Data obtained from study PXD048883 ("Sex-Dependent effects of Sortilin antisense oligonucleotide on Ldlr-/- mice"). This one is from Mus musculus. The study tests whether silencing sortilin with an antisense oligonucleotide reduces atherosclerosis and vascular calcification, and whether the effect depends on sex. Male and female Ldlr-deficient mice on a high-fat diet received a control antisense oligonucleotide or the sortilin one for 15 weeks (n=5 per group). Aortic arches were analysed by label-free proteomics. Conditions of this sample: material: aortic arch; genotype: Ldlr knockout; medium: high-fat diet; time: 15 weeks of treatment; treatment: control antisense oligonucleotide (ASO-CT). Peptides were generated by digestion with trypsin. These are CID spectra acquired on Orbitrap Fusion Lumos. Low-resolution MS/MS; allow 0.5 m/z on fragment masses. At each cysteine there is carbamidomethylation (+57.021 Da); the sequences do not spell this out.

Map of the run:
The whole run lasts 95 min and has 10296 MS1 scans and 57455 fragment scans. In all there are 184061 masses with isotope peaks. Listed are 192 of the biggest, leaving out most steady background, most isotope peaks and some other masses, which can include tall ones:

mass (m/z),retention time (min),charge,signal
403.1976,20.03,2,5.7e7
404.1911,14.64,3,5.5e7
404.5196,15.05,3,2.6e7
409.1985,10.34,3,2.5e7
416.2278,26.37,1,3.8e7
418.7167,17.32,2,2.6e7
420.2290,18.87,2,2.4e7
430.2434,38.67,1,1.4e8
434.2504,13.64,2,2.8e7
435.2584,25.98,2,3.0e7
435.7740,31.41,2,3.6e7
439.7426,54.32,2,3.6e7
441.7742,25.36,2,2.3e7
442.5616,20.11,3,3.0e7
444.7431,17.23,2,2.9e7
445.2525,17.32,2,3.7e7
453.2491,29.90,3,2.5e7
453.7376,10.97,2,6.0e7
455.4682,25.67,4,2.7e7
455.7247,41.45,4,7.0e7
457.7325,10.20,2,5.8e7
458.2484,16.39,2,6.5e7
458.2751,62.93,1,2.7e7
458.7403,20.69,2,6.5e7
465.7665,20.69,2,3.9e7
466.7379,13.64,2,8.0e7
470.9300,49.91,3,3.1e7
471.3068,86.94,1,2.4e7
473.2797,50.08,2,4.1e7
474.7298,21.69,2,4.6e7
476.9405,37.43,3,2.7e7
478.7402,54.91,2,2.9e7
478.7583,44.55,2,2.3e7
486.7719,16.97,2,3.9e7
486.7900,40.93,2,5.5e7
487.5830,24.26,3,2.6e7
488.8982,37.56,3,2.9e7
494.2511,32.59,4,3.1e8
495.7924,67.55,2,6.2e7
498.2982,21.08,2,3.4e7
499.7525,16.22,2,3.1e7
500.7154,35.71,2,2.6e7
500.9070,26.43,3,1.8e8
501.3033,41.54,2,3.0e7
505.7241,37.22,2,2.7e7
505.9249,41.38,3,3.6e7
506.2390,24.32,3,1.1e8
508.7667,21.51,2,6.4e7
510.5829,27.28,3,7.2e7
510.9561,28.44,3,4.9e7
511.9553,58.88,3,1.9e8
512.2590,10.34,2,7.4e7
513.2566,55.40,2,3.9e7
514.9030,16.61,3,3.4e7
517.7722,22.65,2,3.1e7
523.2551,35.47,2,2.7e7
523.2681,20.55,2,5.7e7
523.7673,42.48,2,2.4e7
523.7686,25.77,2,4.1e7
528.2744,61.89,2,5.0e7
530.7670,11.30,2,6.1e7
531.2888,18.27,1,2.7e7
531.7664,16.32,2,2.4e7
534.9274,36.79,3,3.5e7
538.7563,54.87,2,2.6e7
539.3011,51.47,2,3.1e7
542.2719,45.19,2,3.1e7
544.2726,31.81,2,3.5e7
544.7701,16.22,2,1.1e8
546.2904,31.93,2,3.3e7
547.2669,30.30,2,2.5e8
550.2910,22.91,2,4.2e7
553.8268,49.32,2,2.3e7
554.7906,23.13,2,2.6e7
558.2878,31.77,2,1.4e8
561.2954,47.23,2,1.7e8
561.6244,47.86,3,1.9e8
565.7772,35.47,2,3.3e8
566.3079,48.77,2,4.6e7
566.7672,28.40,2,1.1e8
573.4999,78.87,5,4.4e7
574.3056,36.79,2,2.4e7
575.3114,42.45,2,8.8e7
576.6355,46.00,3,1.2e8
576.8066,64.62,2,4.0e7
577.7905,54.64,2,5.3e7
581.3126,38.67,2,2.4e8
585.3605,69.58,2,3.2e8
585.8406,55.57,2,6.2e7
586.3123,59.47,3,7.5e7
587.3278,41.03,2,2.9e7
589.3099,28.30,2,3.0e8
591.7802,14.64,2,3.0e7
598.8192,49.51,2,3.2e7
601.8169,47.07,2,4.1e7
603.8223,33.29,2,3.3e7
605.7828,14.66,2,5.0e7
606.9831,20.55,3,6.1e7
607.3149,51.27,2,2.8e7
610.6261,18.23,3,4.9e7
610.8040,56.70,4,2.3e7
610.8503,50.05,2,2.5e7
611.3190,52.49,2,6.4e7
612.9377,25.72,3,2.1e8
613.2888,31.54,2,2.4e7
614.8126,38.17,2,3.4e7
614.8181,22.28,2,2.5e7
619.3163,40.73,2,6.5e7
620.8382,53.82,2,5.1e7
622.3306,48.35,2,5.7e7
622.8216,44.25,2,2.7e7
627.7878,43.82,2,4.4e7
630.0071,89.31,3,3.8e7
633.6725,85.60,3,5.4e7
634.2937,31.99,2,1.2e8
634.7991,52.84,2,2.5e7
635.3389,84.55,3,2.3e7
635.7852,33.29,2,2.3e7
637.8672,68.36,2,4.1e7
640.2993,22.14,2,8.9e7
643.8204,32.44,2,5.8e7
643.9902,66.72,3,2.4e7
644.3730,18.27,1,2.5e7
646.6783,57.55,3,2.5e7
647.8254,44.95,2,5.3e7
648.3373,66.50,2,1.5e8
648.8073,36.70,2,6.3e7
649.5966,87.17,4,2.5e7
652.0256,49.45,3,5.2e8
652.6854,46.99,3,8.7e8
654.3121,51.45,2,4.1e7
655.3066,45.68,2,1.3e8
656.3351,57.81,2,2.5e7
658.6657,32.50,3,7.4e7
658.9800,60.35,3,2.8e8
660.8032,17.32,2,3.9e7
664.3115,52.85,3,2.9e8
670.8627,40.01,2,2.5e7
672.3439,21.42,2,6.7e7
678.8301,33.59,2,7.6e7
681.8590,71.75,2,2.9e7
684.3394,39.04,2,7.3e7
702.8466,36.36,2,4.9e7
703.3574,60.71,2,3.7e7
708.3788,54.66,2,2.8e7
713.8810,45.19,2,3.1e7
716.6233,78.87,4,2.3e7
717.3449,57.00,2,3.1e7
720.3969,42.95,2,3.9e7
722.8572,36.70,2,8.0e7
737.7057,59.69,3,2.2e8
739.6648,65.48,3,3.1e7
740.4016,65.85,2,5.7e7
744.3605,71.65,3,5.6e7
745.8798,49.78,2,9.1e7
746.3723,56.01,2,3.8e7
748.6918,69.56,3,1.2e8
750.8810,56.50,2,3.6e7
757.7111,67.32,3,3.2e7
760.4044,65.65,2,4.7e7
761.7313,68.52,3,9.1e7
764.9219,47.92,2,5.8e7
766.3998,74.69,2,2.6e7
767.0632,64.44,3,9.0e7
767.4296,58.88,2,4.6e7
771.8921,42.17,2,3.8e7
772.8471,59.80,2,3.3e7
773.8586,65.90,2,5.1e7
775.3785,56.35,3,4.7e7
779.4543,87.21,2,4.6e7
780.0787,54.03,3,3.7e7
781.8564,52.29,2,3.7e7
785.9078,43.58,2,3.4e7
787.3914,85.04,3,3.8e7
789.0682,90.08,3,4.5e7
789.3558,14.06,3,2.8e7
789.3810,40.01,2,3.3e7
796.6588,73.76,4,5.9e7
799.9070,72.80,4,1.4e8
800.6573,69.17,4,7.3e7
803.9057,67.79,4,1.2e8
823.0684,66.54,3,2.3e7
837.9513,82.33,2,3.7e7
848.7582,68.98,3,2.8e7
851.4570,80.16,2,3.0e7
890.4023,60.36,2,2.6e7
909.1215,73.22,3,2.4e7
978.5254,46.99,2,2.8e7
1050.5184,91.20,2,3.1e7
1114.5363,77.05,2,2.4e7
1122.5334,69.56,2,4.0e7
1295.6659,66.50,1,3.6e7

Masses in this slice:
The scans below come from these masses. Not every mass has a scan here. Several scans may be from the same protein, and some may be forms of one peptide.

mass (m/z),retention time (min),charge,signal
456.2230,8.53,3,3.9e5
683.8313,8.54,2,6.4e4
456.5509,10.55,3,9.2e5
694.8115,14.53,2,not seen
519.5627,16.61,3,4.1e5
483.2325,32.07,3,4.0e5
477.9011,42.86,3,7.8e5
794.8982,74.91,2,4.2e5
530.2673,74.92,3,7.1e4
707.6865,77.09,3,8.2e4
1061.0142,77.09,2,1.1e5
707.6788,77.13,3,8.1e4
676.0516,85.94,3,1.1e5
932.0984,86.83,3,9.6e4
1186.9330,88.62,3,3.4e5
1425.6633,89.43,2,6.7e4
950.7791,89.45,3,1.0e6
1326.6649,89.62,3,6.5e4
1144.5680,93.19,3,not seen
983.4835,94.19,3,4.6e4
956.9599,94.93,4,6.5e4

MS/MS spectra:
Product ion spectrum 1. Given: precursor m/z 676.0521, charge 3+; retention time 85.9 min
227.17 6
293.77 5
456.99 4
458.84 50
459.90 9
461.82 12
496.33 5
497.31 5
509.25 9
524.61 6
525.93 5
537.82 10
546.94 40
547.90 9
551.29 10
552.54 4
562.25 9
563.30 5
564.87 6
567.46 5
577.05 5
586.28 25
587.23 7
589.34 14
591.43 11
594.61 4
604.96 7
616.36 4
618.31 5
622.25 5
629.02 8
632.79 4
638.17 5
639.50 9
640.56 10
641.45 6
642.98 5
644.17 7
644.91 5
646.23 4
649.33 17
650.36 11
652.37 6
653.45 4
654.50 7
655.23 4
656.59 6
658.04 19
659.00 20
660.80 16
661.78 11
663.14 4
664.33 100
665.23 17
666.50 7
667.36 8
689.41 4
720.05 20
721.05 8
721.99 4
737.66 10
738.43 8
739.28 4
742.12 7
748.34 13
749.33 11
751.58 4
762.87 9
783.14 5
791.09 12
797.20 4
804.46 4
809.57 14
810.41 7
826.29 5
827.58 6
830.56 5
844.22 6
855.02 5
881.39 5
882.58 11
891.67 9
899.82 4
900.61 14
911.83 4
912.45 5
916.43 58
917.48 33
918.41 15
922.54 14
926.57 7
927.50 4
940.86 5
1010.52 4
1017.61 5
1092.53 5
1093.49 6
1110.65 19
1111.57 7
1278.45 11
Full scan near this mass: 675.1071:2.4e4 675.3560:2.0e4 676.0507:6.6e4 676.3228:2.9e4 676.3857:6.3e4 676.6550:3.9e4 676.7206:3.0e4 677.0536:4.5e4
Leading candidate: no confident match

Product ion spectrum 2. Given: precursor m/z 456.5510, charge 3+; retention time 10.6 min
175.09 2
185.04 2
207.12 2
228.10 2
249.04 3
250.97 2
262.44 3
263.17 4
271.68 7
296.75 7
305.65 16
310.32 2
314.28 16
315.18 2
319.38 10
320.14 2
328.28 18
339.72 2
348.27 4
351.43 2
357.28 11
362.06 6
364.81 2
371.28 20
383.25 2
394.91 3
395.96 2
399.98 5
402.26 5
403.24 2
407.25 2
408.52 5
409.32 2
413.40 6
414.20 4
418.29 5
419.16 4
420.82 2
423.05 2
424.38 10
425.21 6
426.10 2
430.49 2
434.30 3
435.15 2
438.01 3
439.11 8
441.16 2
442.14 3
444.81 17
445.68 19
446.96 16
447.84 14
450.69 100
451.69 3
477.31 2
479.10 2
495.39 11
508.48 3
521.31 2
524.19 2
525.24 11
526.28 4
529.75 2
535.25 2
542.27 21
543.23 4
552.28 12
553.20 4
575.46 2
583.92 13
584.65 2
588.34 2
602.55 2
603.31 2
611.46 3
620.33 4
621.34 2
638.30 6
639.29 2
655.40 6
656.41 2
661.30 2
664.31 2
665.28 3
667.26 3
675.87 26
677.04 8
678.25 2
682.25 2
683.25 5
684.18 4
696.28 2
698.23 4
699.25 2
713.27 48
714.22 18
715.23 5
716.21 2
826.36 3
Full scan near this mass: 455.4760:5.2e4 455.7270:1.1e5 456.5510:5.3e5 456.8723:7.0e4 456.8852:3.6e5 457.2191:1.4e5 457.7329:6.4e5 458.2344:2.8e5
Leading candidate: QRQEICQN(+0.98)YK (prob. 55%); alternatively QRQEICQ(+0.98)NYK (prob. 40%)
The site of the modification is ambiguous.
From: Annexin A6 (Anxa6, P14824)
Annotation (first sequence):
m/z 310.32: y2
m/z 319.38: b5-H2O++
m/z 328.28: b5++
m/z 357.28: y5++
m/z 450.69: parent-H2O+++
m/z 525.24: b4-NH3
m/z 526.28: b4-NH3 isotope
m/z 542.27: b4 or y8++
m/z 655.40: b5
m/z 656.41: b5 isotope
m/z 713.27: y5
m/z 714.22: y5 isotope
m/z 826.36: y6

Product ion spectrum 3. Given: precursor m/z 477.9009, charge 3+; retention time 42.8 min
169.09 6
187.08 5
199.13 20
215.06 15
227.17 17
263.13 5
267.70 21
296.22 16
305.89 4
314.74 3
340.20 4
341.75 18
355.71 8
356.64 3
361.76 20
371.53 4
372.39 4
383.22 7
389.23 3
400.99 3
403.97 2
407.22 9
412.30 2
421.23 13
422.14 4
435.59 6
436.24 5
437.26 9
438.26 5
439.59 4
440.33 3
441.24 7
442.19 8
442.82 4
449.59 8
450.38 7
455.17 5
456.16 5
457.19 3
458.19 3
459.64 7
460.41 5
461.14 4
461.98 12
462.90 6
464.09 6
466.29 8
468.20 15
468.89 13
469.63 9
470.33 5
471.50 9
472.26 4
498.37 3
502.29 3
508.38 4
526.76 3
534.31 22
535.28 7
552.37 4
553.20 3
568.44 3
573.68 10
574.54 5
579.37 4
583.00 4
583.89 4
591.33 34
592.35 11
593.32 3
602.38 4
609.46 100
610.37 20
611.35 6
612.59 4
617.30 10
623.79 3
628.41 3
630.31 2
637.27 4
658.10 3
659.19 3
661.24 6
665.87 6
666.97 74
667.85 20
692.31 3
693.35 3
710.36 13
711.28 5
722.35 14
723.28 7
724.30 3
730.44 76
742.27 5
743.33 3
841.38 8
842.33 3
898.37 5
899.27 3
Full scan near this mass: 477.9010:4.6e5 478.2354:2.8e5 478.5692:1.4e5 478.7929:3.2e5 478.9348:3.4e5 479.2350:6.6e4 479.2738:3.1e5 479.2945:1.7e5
Leading candidate: VDAMHGVMGPYVR (prob. 99%)
From: Phosphoglucomutase-like protein 5 (Pgm5, Q8BZF8)
Annotation:
m/z 187.08: a2
m/z 215.06: b2
m/z 267.70: y4++
m/z 296.22: y5++
m/z 355.71: b7++
m/z 361.76: y6++
m/z 421.23: b8++
m/z 437.26: y3
m/z 449.59: b9++
m/z 534.31: y4
m/z 535.28: y4 isotope
m/z 573.68: y10++
m/z 591.33: y5
m/z 592.35: y5 isotope
m/z 609.46: y11++
m/z 666.97: y12++
m/z 710.36: b7
m/z 711.28: b7 isotope
m/z 722.35: y6
m/z 723.28: y6 isotope
m/z 841.38: b8
m/z 842.33: b8 isotope
m/z 898.37: b9
m/z 899.27: b9 isotope

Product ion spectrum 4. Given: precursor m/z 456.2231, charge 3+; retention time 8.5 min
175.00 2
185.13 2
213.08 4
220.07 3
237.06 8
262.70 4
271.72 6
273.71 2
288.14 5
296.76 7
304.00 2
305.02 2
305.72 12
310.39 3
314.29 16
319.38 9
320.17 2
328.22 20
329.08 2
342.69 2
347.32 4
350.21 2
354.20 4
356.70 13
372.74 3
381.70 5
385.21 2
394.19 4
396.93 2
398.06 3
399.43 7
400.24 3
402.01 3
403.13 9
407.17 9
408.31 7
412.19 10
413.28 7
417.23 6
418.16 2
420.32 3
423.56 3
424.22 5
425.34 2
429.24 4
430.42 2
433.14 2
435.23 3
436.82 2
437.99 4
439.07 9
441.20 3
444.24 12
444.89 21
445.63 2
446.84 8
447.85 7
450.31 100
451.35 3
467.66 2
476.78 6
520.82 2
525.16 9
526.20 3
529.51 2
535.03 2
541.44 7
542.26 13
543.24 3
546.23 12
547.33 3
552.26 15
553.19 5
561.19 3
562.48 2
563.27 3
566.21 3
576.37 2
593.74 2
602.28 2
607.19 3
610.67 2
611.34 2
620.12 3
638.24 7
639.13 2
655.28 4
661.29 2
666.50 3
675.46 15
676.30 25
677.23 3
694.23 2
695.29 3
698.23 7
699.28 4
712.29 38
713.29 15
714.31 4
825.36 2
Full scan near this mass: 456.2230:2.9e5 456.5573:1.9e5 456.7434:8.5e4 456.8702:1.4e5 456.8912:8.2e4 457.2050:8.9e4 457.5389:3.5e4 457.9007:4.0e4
Leading candidate: QRQEICQNYK (prob. 99%)
From: Annexin A6 (Anxa6, P14824)
Annotation:
m/z 319.38: b5-H2O++
m/z 328.22: b5++
m/z 356.70: y5++
m/z 407.17: y3-NH3
m/z 424.22: y3
m/z 450.31: parent-H2O+++
m/z 525.16: b4-NH3
m/z 526.20: b4-NH3 isotope
m/z 542.26: b4
m/z 543.24: b4 isotope
m/z 552.26: y4
m/z 553.19: y4 isotope
m/z 655.28: b5
m/z 712.29: y5
m/z 713.29: y5 isotope
m/z 825.36: y6

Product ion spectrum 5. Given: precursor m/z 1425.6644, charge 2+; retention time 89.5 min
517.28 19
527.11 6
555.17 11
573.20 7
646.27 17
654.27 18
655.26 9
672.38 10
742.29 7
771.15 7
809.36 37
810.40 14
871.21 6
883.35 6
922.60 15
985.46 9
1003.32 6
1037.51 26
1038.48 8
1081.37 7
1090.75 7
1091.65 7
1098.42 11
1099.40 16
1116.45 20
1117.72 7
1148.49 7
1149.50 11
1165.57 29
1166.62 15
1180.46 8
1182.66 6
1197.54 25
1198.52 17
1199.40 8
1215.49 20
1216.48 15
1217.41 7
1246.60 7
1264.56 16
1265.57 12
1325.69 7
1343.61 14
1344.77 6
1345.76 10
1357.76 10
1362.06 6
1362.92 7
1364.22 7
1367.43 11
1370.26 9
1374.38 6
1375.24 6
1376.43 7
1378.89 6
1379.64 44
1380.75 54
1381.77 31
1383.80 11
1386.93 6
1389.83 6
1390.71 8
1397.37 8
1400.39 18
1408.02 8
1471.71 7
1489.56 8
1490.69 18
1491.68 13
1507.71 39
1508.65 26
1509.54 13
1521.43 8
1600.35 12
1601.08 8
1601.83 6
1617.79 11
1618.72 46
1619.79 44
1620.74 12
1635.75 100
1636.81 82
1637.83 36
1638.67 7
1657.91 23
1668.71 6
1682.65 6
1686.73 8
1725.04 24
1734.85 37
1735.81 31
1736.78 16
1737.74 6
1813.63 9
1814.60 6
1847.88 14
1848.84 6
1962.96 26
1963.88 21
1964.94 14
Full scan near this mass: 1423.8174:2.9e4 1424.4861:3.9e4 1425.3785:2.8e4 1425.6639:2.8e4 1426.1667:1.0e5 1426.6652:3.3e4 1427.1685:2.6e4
Leading candidate: ENDDVVSEDLVQQDVQDLYEAGELK (prob. 99%)
From: Annexin A6 (Anxa6, P14824)
Annotation:
m/z 517.28: y5
m/z 555.17: b5-H2O
m/z 573.20: b5
m/z 646.27: y6
m/z 654.27: b6-H2O
m/z 672.38: b6
m/z 742.29: b7-NH3
m/z 809.36: y7
m/z 810.40: y7 isotope
m/z 871.21: b8-NH3
m/z 922.60: y8
m/z 985.46: b9-H2O
m/z 1003.32: b9
m/z 1037.51: y9
m/z 1038.48: y9 isotope
m/z 1098.42: b10-H2O
m/z 1099.40: b10-NH3
m/z 1116.45: b10
m/z 1148.49: y10-NH3
m/z 1165.57: y10
m/z 1166.62: y10 isotope
m/z 1197.54: b11-H2O
m/z 1215.49: b11
m/z 1216.48: b11 isotope
m/z 1264.56: y11
m/z 1265.57: y11 isotope
m/z 1325.69: b12-H2O
m/z 1343.61: b12
m/z 1344.77: b12 isotope
m/z 1379.64: y12
m/z 1471.71: b13
m/z 1490.69: y13-NH3
m/z 1491.68: y13-NH3 isotope
m/z 1507.71: y13
m/z 1508.65: y13 isotope
m/z 1617.79: y14-H2O
m/z 1618.72: y14-NH3
m/z 1619.79: y14-NH3 isotope
m/z 1635.75: y14
m/z 1636.81: y14 isotope
m/z 1668.71: b15-NH3
m/z 1734.85: y15
m/z 1735.81: y15 isotope
m/z 1847.88: y16
m/z 1848.84: y16 isotope
m/z 1962.96: y17
m/z 1963.88: y17 isotope

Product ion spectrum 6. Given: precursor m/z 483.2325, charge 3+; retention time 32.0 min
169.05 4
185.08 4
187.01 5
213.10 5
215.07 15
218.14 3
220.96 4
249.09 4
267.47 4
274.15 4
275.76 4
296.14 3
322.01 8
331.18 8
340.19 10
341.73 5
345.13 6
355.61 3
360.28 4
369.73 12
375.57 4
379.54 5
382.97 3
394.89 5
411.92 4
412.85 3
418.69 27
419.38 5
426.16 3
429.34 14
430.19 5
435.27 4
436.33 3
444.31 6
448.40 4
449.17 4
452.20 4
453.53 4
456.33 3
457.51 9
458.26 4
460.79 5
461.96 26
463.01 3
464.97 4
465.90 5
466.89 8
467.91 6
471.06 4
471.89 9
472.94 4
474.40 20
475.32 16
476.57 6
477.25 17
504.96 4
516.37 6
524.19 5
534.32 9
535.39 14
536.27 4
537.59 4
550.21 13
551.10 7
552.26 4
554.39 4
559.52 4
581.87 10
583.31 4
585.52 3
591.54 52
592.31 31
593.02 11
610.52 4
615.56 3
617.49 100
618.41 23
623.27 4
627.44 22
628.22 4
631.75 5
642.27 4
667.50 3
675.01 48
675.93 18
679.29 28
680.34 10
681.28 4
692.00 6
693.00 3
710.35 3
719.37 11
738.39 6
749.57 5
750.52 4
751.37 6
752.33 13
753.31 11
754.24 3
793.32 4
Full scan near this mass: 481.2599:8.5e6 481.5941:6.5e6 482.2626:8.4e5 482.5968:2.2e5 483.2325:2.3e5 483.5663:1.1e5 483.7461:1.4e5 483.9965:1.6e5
Relative to scan 3, this peptide measures about 15.99 Da heavier. The peaks in common include scan 3's b2, b7, y4 and y5. Shifted by that mass, divided by the ion's charge: scan 3's b8++ to 429.34, y6 to 738.39, y6++ to 369.73, y10++ to 581.87, y11++ to 617.49.
Leading candidate: VDAMHGVM(+15.99)GPYVR (prob. 99%)
From: Phosphoglucomutase-like protein 5 (Pgm5, Q8BZF8)
Annotation:
m/z 215.07: b2
m/z 274.15: y2
m/z 369.73: y6++
m/z 429.34: b8++
m/z 477.25: parent-H2O+++
m/z 534.32: y4
m/z 581.87: y10++
m/z 591.54: y5
m/z 617.49: y11++
m/z 675.01: y12++
m/z 710.35: b7
m/z 738.39: y6

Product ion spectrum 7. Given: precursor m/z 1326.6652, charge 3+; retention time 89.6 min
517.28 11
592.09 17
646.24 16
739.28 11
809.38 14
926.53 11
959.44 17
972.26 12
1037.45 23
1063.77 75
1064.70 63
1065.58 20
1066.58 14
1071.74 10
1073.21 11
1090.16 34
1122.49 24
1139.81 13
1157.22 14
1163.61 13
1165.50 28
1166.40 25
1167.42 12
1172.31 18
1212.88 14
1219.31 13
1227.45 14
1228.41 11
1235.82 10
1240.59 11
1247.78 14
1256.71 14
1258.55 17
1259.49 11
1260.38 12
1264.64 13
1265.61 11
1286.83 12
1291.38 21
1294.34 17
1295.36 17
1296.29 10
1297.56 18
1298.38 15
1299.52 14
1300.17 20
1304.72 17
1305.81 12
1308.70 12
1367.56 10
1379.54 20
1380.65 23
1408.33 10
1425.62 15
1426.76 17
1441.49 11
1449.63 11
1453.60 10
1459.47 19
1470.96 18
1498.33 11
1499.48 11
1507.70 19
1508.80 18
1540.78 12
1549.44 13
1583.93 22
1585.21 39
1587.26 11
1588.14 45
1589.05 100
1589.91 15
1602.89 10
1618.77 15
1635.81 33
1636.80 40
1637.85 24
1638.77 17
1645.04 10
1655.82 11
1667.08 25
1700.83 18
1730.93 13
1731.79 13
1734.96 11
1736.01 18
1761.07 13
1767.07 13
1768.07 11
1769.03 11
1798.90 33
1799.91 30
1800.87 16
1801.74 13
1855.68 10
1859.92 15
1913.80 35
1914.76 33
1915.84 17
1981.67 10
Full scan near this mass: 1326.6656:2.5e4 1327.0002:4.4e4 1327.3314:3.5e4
Leading candidate: M(+15.99)LVVLLQGTRENDDVVSEDLVQQDVQDLYEAGELK picked at isotope +1 (prob. 65%); alternatively M(+15.99)LVVLLQGTREN(+0.98)DDVVSEDLVQQDVQDLYEAGELK (prob. 15%); alternatively M(+15.99)LVVLLQ(+0.98)GTRENDDVVSEDLVQQDVQDLYEAGELK (prob. 5%)
The extra dalton could be deamidation or an isotope peak.
From: Annexin A6 (Anxa6, P14824)
Annotation (first sequence):
m/z 517.28: y5
m/z 646.24: y6
m/z 809.38: y7
m/z 1037.45: y9
m/z 1090.16: y19++
m/z 1122.49: b20++
m/z 1139.81: y20++
m/z 1165.50: y10
m/z 1166.40: y10 isotope
m/z 1235.82: b22++
m/z 1256.71: b11
m/z 1264.64: y11
m/z 1265.61: y11 isotope
m/z 1379.54: y12
m/z 1425.62: y25++
m/z 1470.96: b26++
m/z 1507.70: y13
m/z 1508.80: y13 isotope
m/z 1585.21: b28++
m/z 1635.81: y14
m/z 1636.80: y14 isotope
m/z 1730.93: b30++
m/z 1798.90: b16
m/z 1799.91: b16 isotope

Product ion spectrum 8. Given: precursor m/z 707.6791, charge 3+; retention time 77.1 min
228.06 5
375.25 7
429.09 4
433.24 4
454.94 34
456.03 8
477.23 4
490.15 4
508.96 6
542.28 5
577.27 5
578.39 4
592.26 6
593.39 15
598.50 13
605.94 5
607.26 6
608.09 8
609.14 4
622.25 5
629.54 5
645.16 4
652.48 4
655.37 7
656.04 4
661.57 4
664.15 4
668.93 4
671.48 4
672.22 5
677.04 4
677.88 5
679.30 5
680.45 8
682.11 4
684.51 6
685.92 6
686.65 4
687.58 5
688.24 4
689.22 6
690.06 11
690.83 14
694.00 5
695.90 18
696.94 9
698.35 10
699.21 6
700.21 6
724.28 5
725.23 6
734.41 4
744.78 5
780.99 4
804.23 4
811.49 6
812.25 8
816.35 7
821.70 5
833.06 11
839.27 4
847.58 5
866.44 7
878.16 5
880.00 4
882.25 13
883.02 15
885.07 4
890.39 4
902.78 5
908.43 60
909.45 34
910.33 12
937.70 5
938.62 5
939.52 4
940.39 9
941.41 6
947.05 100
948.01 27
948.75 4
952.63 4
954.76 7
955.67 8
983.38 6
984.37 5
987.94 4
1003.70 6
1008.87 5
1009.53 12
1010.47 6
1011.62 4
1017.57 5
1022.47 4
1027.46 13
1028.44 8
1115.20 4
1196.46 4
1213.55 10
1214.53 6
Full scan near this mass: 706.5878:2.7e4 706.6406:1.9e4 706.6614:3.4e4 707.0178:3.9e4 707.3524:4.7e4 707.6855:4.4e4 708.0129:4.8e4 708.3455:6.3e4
Leading candidate: LVSEYGYQSWPSFSTLEK (prob. 99%)
From: Beta-mannosidase (Manba, Q8K2I4)
Annotation:
m/z 454.94: y8++
m/z 577.27: y5
m/z 592.26: b5
m/z 598.50: b10-H2O++
m/z 724.28: y6
m/z 812.25: b7
m/z 890.39: y8-H2O
m/z 908.43: y8
m/z 909.45: y8 isotope
m/z 940.39: b8
m/z 941.41: b8 isotope
m/z 1009.53: b9-H2O
m/z 1010.47: b9-H2O isotope
m/z 1027.46: b9
m/z 1028.44: b9 isotope
m/z 1213.55: b10
m/z 1214.53: b10 isotope

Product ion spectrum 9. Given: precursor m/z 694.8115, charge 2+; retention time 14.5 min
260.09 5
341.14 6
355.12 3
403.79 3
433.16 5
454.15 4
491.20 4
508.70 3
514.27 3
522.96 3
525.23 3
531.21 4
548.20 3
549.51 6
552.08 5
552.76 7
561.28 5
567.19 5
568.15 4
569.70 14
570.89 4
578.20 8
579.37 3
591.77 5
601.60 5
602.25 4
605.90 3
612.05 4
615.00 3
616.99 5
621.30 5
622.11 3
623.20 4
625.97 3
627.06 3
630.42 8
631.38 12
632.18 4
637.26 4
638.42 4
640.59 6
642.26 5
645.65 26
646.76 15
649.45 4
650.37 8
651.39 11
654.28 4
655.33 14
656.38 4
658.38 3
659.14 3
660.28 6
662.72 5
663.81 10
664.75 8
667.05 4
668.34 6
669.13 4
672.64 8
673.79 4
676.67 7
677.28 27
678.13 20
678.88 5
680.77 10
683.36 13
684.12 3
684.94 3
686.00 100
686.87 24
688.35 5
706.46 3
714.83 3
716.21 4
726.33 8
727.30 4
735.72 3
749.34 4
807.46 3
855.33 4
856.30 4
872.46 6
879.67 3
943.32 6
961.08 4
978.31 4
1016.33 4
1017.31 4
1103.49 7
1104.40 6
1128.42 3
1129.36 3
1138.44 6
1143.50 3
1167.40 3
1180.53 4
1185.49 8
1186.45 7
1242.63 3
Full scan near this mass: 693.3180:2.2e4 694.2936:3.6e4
Leading candidate: EGVSCEASN(+0.98)IHGK (prob. 65%)
From: Basal cell adhesion molecule (Bcam, Q9R069), if the peptide is right
Annotation:
m/z 341.14: y3
m/z 355.12: b4-H2O
m/z 454.15: y4
m/z 630.42: y12++
m/z 638.42: y6-H2O
m/z 686.00: parent-H2O++
m/z 1103.49: y10
m/z 1104.40: y10 isotope
m/z 1167.40: b11-H2O
m/z 1185.49: b11
m/z 1186.45: b11 isotope

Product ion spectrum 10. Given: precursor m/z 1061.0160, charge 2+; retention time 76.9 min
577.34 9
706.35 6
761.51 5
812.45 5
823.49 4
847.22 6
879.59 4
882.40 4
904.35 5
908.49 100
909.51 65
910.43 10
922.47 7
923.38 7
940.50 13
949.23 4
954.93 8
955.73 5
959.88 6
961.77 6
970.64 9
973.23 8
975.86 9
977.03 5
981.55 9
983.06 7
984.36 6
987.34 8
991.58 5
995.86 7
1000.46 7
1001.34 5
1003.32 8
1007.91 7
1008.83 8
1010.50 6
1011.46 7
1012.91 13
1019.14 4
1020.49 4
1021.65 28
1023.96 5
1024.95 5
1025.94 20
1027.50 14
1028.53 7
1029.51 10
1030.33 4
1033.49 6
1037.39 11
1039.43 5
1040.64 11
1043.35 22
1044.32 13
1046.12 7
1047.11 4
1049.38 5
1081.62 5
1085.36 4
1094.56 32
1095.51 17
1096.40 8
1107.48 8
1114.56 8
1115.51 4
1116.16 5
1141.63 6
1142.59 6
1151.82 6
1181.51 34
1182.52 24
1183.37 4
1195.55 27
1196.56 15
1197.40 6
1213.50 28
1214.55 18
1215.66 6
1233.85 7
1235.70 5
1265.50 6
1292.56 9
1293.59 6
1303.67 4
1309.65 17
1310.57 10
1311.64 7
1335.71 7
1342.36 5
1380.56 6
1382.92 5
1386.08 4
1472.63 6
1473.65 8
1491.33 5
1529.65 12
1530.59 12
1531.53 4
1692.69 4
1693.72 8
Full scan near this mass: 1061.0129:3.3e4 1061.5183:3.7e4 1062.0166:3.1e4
The same neutral mass as scan 8, in a different charge state and at about the same time. The peaks in common include scan 8's b7, b8, b9, b10, y5 and y8.
Leading candidate: LVSEYGYQSWPSFSTLEK (prob. 99%)
From: Beta-mannosidase (Manba, Q8K2I4)
Annotation:
m/z 577.34: y5
m/z 706.35: y6-H2O
m/z 812.45: b7
m/z 908.49: y8
m/z 909.51: y8 isotope
m/z 922.47: b8-H2O
m/z 940.50: b8
m/z 954.93: y16++
m/z 1010.50: b9-NH3
m/z 1027.50: b9
m/z 1028.53: b9 isotope
m/z 1094.56: y9
m/z 1095.51: y9 isotope
m/z 1181.51: y10
m/z 1182.52: y10 isotope
m/z 1195.55: b10-H2O
m/z 1213.50: b10
m/z 1214.55: b10 isotope
m/z 1292.56: b11-H2O
m/z 1309.65: y11
m/z 1380.56: b12-NH3
m/z 1472.63: y12
m/z 1529.65: y13
m/z 1530.59: y13 isotope

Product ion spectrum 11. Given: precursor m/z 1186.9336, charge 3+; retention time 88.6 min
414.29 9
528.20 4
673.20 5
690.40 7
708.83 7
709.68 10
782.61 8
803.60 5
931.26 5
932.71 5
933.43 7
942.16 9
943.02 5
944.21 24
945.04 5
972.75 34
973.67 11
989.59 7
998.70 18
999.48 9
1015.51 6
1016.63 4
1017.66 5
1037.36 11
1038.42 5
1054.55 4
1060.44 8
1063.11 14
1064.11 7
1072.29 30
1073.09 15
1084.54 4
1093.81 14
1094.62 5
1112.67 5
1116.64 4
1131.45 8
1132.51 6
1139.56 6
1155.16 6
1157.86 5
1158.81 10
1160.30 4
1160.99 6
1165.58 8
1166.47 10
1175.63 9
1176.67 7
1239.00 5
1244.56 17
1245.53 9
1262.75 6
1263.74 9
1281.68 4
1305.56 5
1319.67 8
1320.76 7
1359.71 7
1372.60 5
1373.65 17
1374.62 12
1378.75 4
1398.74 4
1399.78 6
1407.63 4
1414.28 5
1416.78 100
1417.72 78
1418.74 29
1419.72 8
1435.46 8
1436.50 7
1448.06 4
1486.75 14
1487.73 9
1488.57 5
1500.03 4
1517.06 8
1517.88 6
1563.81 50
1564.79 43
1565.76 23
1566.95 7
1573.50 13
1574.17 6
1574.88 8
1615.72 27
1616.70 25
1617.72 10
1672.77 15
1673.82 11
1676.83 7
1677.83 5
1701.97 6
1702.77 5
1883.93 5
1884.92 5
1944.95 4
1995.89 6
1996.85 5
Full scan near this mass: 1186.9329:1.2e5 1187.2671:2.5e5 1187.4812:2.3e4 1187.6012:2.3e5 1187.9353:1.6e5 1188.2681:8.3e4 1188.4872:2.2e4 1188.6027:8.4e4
Leading candidate: KLDDQSEDEALELEGPLIM(+15.99)PGSGTDVLYIGPLK (prob. 99%)
From: a variant or close relative of Fermitin family homolog 2 (Fermt2, Q8CIB5)
Annotation:
m/z 414.29: y4
m/z 690.40: y6
m/z 782.61: y15++
m/z 803.60: y7
m/z 931.26: b8
m/z 942.16: b17++
m/z 944.21: y18++
m/z 972.75: y19++
m/z 989.59: b18-H2O++
m/z 998.70: b18++
m/z 1017.66: y9
m/z 1037.36: y20++
m/z 1060.44: b9
m/z 1063.11: b19-H2O++
m/z 1072.29: b19++
m/z 1093.81: y21++
m/z 1131.45: b10
m/z 1132.51: b10 isotope
m/z 1175.63: y11
m/z 1176.67: y11 isotope
m/z 1244.56: b11
m/z 1245.53: b11 isotope
m/z 1262.75: y12
m/z 1319.67: y13
m/z 1320.76: y13 isotope
m/z 1373.65: b12
m/z 1374.62: b12 isotope
m/z 1378.75: b26++
m/z 1398.74: y14-H2O
m/z 1399.78: y14-NH3
m/z 1416.78: y14
m/z 1417.72: y14 isotope
m/z 1486.75: b13
m/z 1487.73: b13 isotope
m/z 1517.06: b28++
m/z 1563.81: y15
m/z 1564.79: y15 isotope
m/z 1573.50: b29++
m/z 1615.72: b14
m/z 1616.70: b14 isotope
m/z 1672.77: b15
m/z 1673.82: b15 isotope
m/z 1676.83: y16
m/z 1677.83: y16 isotope
m/z 1995.89: b18
m/z 1996.85: b18 isotope

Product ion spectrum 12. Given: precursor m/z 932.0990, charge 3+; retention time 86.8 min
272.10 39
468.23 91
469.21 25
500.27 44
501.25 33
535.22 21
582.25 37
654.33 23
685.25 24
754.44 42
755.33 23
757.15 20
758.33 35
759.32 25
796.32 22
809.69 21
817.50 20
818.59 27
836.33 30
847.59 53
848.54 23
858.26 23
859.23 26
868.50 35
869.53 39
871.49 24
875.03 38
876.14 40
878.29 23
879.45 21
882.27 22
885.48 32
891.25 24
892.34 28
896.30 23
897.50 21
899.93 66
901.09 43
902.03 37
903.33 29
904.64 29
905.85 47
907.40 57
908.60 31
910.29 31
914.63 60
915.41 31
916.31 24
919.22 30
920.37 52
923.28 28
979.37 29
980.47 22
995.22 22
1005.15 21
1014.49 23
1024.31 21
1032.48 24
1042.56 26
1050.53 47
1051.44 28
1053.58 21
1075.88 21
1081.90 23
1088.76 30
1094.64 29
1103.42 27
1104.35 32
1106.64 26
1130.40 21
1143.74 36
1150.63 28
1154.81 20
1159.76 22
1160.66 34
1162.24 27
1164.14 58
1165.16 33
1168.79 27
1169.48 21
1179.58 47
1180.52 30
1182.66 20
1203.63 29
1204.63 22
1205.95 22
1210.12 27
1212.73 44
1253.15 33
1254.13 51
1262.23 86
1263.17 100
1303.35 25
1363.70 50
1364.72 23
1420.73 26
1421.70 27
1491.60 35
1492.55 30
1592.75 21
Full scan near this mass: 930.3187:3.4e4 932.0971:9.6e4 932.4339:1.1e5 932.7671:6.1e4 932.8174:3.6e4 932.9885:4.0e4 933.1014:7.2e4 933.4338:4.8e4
Leading candidate: GTLSVMDQFAQEIATCSSNN(+0.98)GNPVPR (prob. 90%)
From: Basal cell adhesion molecule (Bcam, Q9R069)
Annotation:
m/z 272.10: y2 or b3
m/z 468.23: y4
m/z 469.21: y4 isotope
m/z 582.25: y5
m/z 754.44: y7
m/z 755.33: y7 isotope
m/z 868.50: y8
m/z 920.37: b17++
m/z 979.37: b9
m/z 980.47: b9 isotope
m/z 1032.48: b10-H2O
m/z 1042.56: y10
m/z 1050.53: b10
m/z 1051.44: b10 isotope
m/z 1103.42: y20++
m/z 1164.14: b22++
m/z 1169.48: y21++
m/z 1203.63: b23-H2O++
m/z 1212.73: b23++
m/z 1253.15: b24-H2O++ or y23-H2O++
m/z 1262.23: y23++ or b24++
m/z 1420.73: b13
m/z 1421.70: b13 isotope
m/z 1491.60: b14
m/z 1492.55: b14 isotope
m/z 1592.75: b15

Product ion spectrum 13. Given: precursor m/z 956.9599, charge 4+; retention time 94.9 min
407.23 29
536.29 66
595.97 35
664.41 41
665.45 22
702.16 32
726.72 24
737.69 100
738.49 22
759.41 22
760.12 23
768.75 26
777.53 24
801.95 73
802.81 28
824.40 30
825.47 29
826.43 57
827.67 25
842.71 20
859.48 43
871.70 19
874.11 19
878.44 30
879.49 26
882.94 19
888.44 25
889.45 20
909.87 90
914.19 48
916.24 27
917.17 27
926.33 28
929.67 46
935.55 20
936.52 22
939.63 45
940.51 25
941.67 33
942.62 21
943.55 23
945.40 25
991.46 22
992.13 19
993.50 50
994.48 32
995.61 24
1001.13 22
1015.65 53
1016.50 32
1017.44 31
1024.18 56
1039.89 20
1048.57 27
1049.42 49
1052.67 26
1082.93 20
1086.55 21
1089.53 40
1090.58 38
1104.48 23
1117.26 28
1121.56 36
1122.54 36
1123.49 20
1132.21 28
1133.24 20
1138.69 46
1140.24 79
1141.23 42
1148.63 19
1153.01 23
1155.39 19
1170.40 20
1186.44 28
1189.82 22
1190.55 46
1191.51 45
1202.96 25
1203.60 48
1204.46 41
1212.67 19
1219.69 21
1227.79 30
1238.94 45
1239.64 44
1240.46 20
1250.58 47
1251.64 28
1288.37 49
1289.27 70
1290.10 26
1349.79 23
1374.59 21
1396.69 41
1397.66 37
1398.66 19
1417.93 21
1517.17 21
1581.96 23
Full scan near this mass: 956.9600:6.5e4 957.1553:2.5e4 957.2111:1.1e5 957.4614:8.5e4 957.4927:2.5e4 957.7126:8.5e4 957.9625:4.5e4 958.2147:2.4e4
Leading candidate: ATPPQIVNGNHYCGDYELFVEAVEQDTLQEFLK (prob. 99%)
From: SH3 domain-binding glutamic acid-rich-like protein 3 (Sh3bgrl3, Q91VW3)
Annotation:
m/z 407.23: y3
m/z 536.29: y4
m/z 664.41: y5
m/z 665.45: y5 isotope
m/z 759.41: y6-H2O
m/z 777.53: y6
m/z 878.44: y7 or b9
m/z 945.40: y23+++
m/z 993.50: y8
m/z 994.48: y8 isotope
m/z 1015.65: b18++
m/z 1104.48: y9-NH3
m/z 1121.56: y9
m/z 1138.69: b20++
m/z 1202.96: b21++
m/z 1238.94: b22++
m/z 1250.58: y10
m/z 1251.64: y10 isotope
m/z 1288.37: b23++
m/z 1349.79: y11

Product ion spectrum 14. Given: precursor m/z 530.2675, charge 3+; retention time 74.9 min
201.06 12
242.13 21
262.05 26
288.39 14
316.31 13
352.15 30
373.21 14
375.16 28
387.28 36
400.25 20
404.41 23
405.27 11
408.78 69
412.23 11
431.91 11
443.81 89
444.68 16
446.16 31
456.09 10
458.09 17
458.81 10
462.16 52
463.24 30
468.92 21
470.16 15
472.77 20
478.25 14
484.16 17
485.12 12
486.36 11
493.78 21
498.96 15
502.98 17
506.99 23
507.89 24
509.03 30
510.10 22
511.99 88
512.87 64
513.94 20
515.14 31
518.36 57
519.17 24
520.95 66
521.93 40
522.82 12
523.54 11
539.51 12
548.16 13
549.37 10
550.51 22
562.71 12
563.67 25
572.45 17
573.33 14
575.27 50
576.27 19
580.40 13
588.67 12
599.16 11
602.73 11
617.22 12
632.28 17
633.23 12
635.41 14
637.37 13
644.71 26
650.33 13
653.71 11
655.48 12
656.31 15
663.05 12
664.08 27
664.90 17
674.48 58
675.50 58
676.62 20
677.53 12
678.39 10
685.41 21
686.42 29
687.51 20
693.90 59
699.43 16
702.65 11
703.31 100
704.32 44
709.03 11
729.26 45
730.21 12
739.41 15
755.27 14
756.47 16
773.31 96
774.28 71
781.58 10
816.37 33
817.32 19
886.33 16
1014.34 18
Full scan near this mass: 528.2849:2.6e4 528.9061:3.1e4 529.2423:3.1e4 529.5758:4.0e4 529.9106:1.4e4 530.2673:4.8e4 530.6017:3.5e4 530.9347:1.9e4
Leading candidate: WETAEGVLQEALDK (prob. 99%)
From: Coatomer subunit epsilon (Cope, O89079)
Annotation:
m/z 262.05: y2
m/z 375.16: y3
m/z 387.28: b7++
m/z 408.78: y7++
m/z 443.81: b8++
m/z 446.16: y4
m/z 507.89: b9++
m/z 572.45: b10++
m/z 575.27: y5
m/z 576.27: y5 isotope
m/z 617.22: b5
m/z 637.37: y12++
m/z 703.31: y6
m/z 704.32: y6 isotope
m/z 773.31: b7
m/z 816.37: y7
m/z 817.32: y7 isotope
m/z 886.33: b8

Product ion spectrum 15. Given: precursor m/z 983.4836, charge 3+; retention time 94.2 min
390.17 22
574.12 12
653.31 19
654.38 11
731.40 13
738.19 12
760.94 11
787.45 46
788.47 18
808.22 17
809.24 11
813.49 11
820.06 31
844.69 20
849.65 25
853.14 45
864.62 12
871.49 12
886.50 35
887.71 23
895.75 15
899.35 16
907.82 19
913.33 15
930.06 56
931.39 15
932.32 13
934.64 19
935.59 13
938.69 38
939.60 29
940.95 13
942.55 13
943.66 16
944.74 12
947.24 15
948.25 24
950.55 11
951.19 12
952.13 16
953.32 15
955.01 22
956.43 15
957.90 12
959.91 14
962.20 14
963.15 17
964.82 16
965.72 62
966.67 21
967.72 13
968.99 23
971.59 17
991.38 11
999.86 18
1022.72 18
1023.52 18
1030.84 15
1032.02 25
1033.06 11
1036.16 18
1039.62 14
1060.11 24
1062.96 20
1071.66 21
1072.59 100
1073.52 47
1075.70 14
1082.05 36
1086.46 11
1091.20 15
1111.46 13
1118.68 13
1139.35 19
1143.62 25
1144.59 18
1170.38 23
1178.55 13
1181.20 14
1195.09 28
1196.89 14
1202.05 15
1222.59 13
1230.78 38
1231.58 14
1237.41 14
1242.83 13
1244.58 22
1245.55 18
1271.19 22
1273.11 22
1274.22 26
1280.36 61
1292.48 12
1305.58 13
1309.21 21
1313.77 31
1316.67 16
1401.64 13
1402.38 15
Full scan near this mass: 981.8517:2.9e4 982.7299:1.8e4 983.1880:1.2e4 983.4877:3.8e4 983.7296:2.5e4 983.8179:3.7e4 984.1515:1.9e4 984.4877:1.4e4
Leading candidate: KM(+15.99)QDQDEDATLTQLATAWVNLAVGGEK (prob. 99%)
From: Coatomer subunit epsilon (Cope, O89079)
Annotation:
m/z 390.17: y4
m/z 760.94: b13++
m/z 787.45: y8
m/z 788.47: y8 isotope
m/z 853.14: b15++
m/z 886.50: y9
m/z 930.06: b17-H2O++
m/z 938.69: b17++
m/z 1032.02: b18++
m/z 1072.59: y10
m/z 1073.52: y10 isotope
m/z 1143.62: y11
m/z 1144.59: y11 isotope
m/z 1178.55: b10
m/z 1195.09: b21++
m/z 1230.78: b22++
m/z 1244.58: y12
m/z 1245.55: y12 isotope
m/z 1273.11: y24++
m/z 1280.36: b23++
m/z 1401.64: b26++ or y26-H2O++

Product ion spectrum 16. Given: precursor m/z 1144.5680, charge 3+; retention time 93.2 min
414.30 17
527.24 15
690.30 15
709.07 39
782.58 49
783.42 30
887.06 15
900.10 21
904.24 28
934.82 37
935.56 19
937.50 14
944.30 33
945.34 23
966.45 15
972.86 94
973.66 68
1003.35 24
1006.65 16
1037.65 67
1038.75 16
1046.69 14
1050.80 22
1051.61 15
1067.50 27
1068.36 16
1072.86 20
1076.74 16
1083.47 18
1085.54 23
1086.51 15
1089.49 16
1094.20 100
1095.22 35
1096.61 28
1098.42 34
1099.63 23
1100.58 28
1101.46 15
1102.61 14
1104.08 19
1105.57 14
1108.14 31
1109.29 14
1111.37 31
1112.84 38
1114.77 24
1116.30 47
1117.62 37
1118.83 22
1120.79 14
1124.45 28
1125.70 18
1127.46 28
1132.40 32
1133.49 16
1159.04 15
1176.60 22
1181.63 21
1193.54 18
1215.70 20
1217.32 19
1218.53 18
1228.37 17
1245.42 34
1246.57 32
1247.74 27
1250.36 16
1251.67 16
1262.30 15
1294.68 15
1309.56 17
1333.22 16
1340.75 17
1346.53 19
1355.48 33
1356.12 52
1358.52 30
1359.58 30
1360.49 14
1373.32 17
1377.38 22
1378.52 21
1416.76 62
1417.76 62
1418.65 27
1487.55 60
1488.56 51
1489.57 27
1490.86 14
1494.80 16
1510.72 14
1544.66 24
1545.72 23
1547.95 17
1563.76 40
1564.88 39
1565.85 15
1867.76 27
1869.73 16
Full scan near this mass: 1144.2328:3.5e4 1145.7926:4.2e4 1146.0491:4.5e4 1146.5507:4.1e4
Leading candidate: LDDQSEDEALELEGPLIM(+15.99)PGSGTDVLYIGPLK picked at isotope +1 (prob. 90%)
From: a variant or close relative of Fermitin family homolog 2 (Fermt2, Q8CIB5)
Annotation:
m/z 414.30: y4
m/z 527.24: y5
m/z 690.30: y6
m/z 709.07: y14++
m/z 782.58: y15++
m/z 904.24: a8
m/z 934.82: b17++
m/z 944.30: y18++
m/z 972.86: y19++
m/z 1003.35: b9
m/z 1098.42: b10-H2O
m/z 1100.58: y10-H2O
m/z 1101.46: y10-H2O isotope
m/z 1116.30: b10
m/z 1228.37: b11-NH3
m/z 1245.42: b11
m/z 1246.57: b11 isotope
m/z 1250.36: y24++
m/z 1358.52: b12
m/z 1359.58: b12 isotope
m/z 1416.76: y14
m/z 1417.76: y14 isotope
m/z 1487.55: b13
m/z 1488.56: b13 isotope
m/z 1544.66: b14 or y29++
m/z 1563.76: y15
m/z 1564.88: y15 isotope
m/z 1867.76: b17

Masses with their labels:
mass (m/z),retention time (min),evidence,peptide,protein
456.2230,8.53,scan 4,QRQEICQNYK,Anxa6
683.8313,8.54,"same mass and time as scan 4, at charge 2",QRQEICQNYK,Anxa6
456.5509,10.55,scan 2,QRQEICQN(+0.98)YK (site uncertain),Anxa6
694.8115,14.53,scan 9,EGVSCEASN(+0.98)IHGK (uncertain),"Bcam, if the peptide is right"
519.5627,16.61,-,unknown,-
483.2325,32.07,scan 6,VDAMHGVM(+15.99)GPYVR,Pgm5
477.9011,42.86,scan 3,VDAMHGVMGPYVR,Pgm5
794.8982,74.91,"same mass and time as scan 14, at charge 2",WETAEGVLQEALDK,Cope
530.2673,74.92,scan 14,WETAEGVLQEALDK,Cope
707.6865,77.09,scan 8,LVSEYGYQSWPSFSTLEK,Manba
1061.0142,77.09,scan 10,LVSEYGYQSWPSFSTLEK,Manba
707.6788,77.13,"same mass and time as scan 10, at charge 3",LVSEYGYQSWPSFSTLEK,Manba
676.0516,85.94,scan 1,unknown,-
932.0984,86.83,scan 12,GTLSVMDQFAQEIATCSSNN(+0.98)GNPVPR,Bcam
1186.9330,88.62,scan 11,KLDDQSEDEALELEGPLIM(+15.99)PGSGTDVLYIGPLK,a variant or close relative of Fermt2
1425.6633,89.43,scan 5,ENDDVVSEDLVQQDVQDLYEAGELK,Anxa6
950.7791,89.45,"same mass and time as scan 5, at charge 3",ENDDVVSEDLVQQDVQDLYEAGELK,Anxa6
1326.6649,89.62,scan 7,M(+15.99)LVVLLQGTRENDDVVSEDLVQQDVQDLYEAGELK picked at isotope +1 (uncertain),Anxa6
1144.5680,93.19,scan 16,LDDQSEDEALELEGPLIM(+15.99)PGSGTDVLYIGPLK picked at isotope +1,a variant or close relative of Fermt2
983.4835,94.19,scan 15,KM(+15.99)QDQDEDATLTQLATAWVNLAVGGEK,Cope
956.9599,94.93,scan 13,ATPPQIVNGNHYCGDYELFVEAVEQDTLQEFLK,Sh3bgrl3

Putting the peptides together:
- Scans 2, 4, 5 and 7: 3 peptides of Annexin A6 (Anxa6, P14824). These scans cover residues 54-63 and 157-191 of its 673 residues.
- Scans 11 and 16: 2 peptides of Fermitin family homolog 2 (Fermt2, Q8CIB5) or of its close relatives.
- Scans 14 and 15: 2 peptides of Coatomer subunit epsilon (Cope, O89079). These scans cover residues 171-197 and 232-245 of its 308 residues.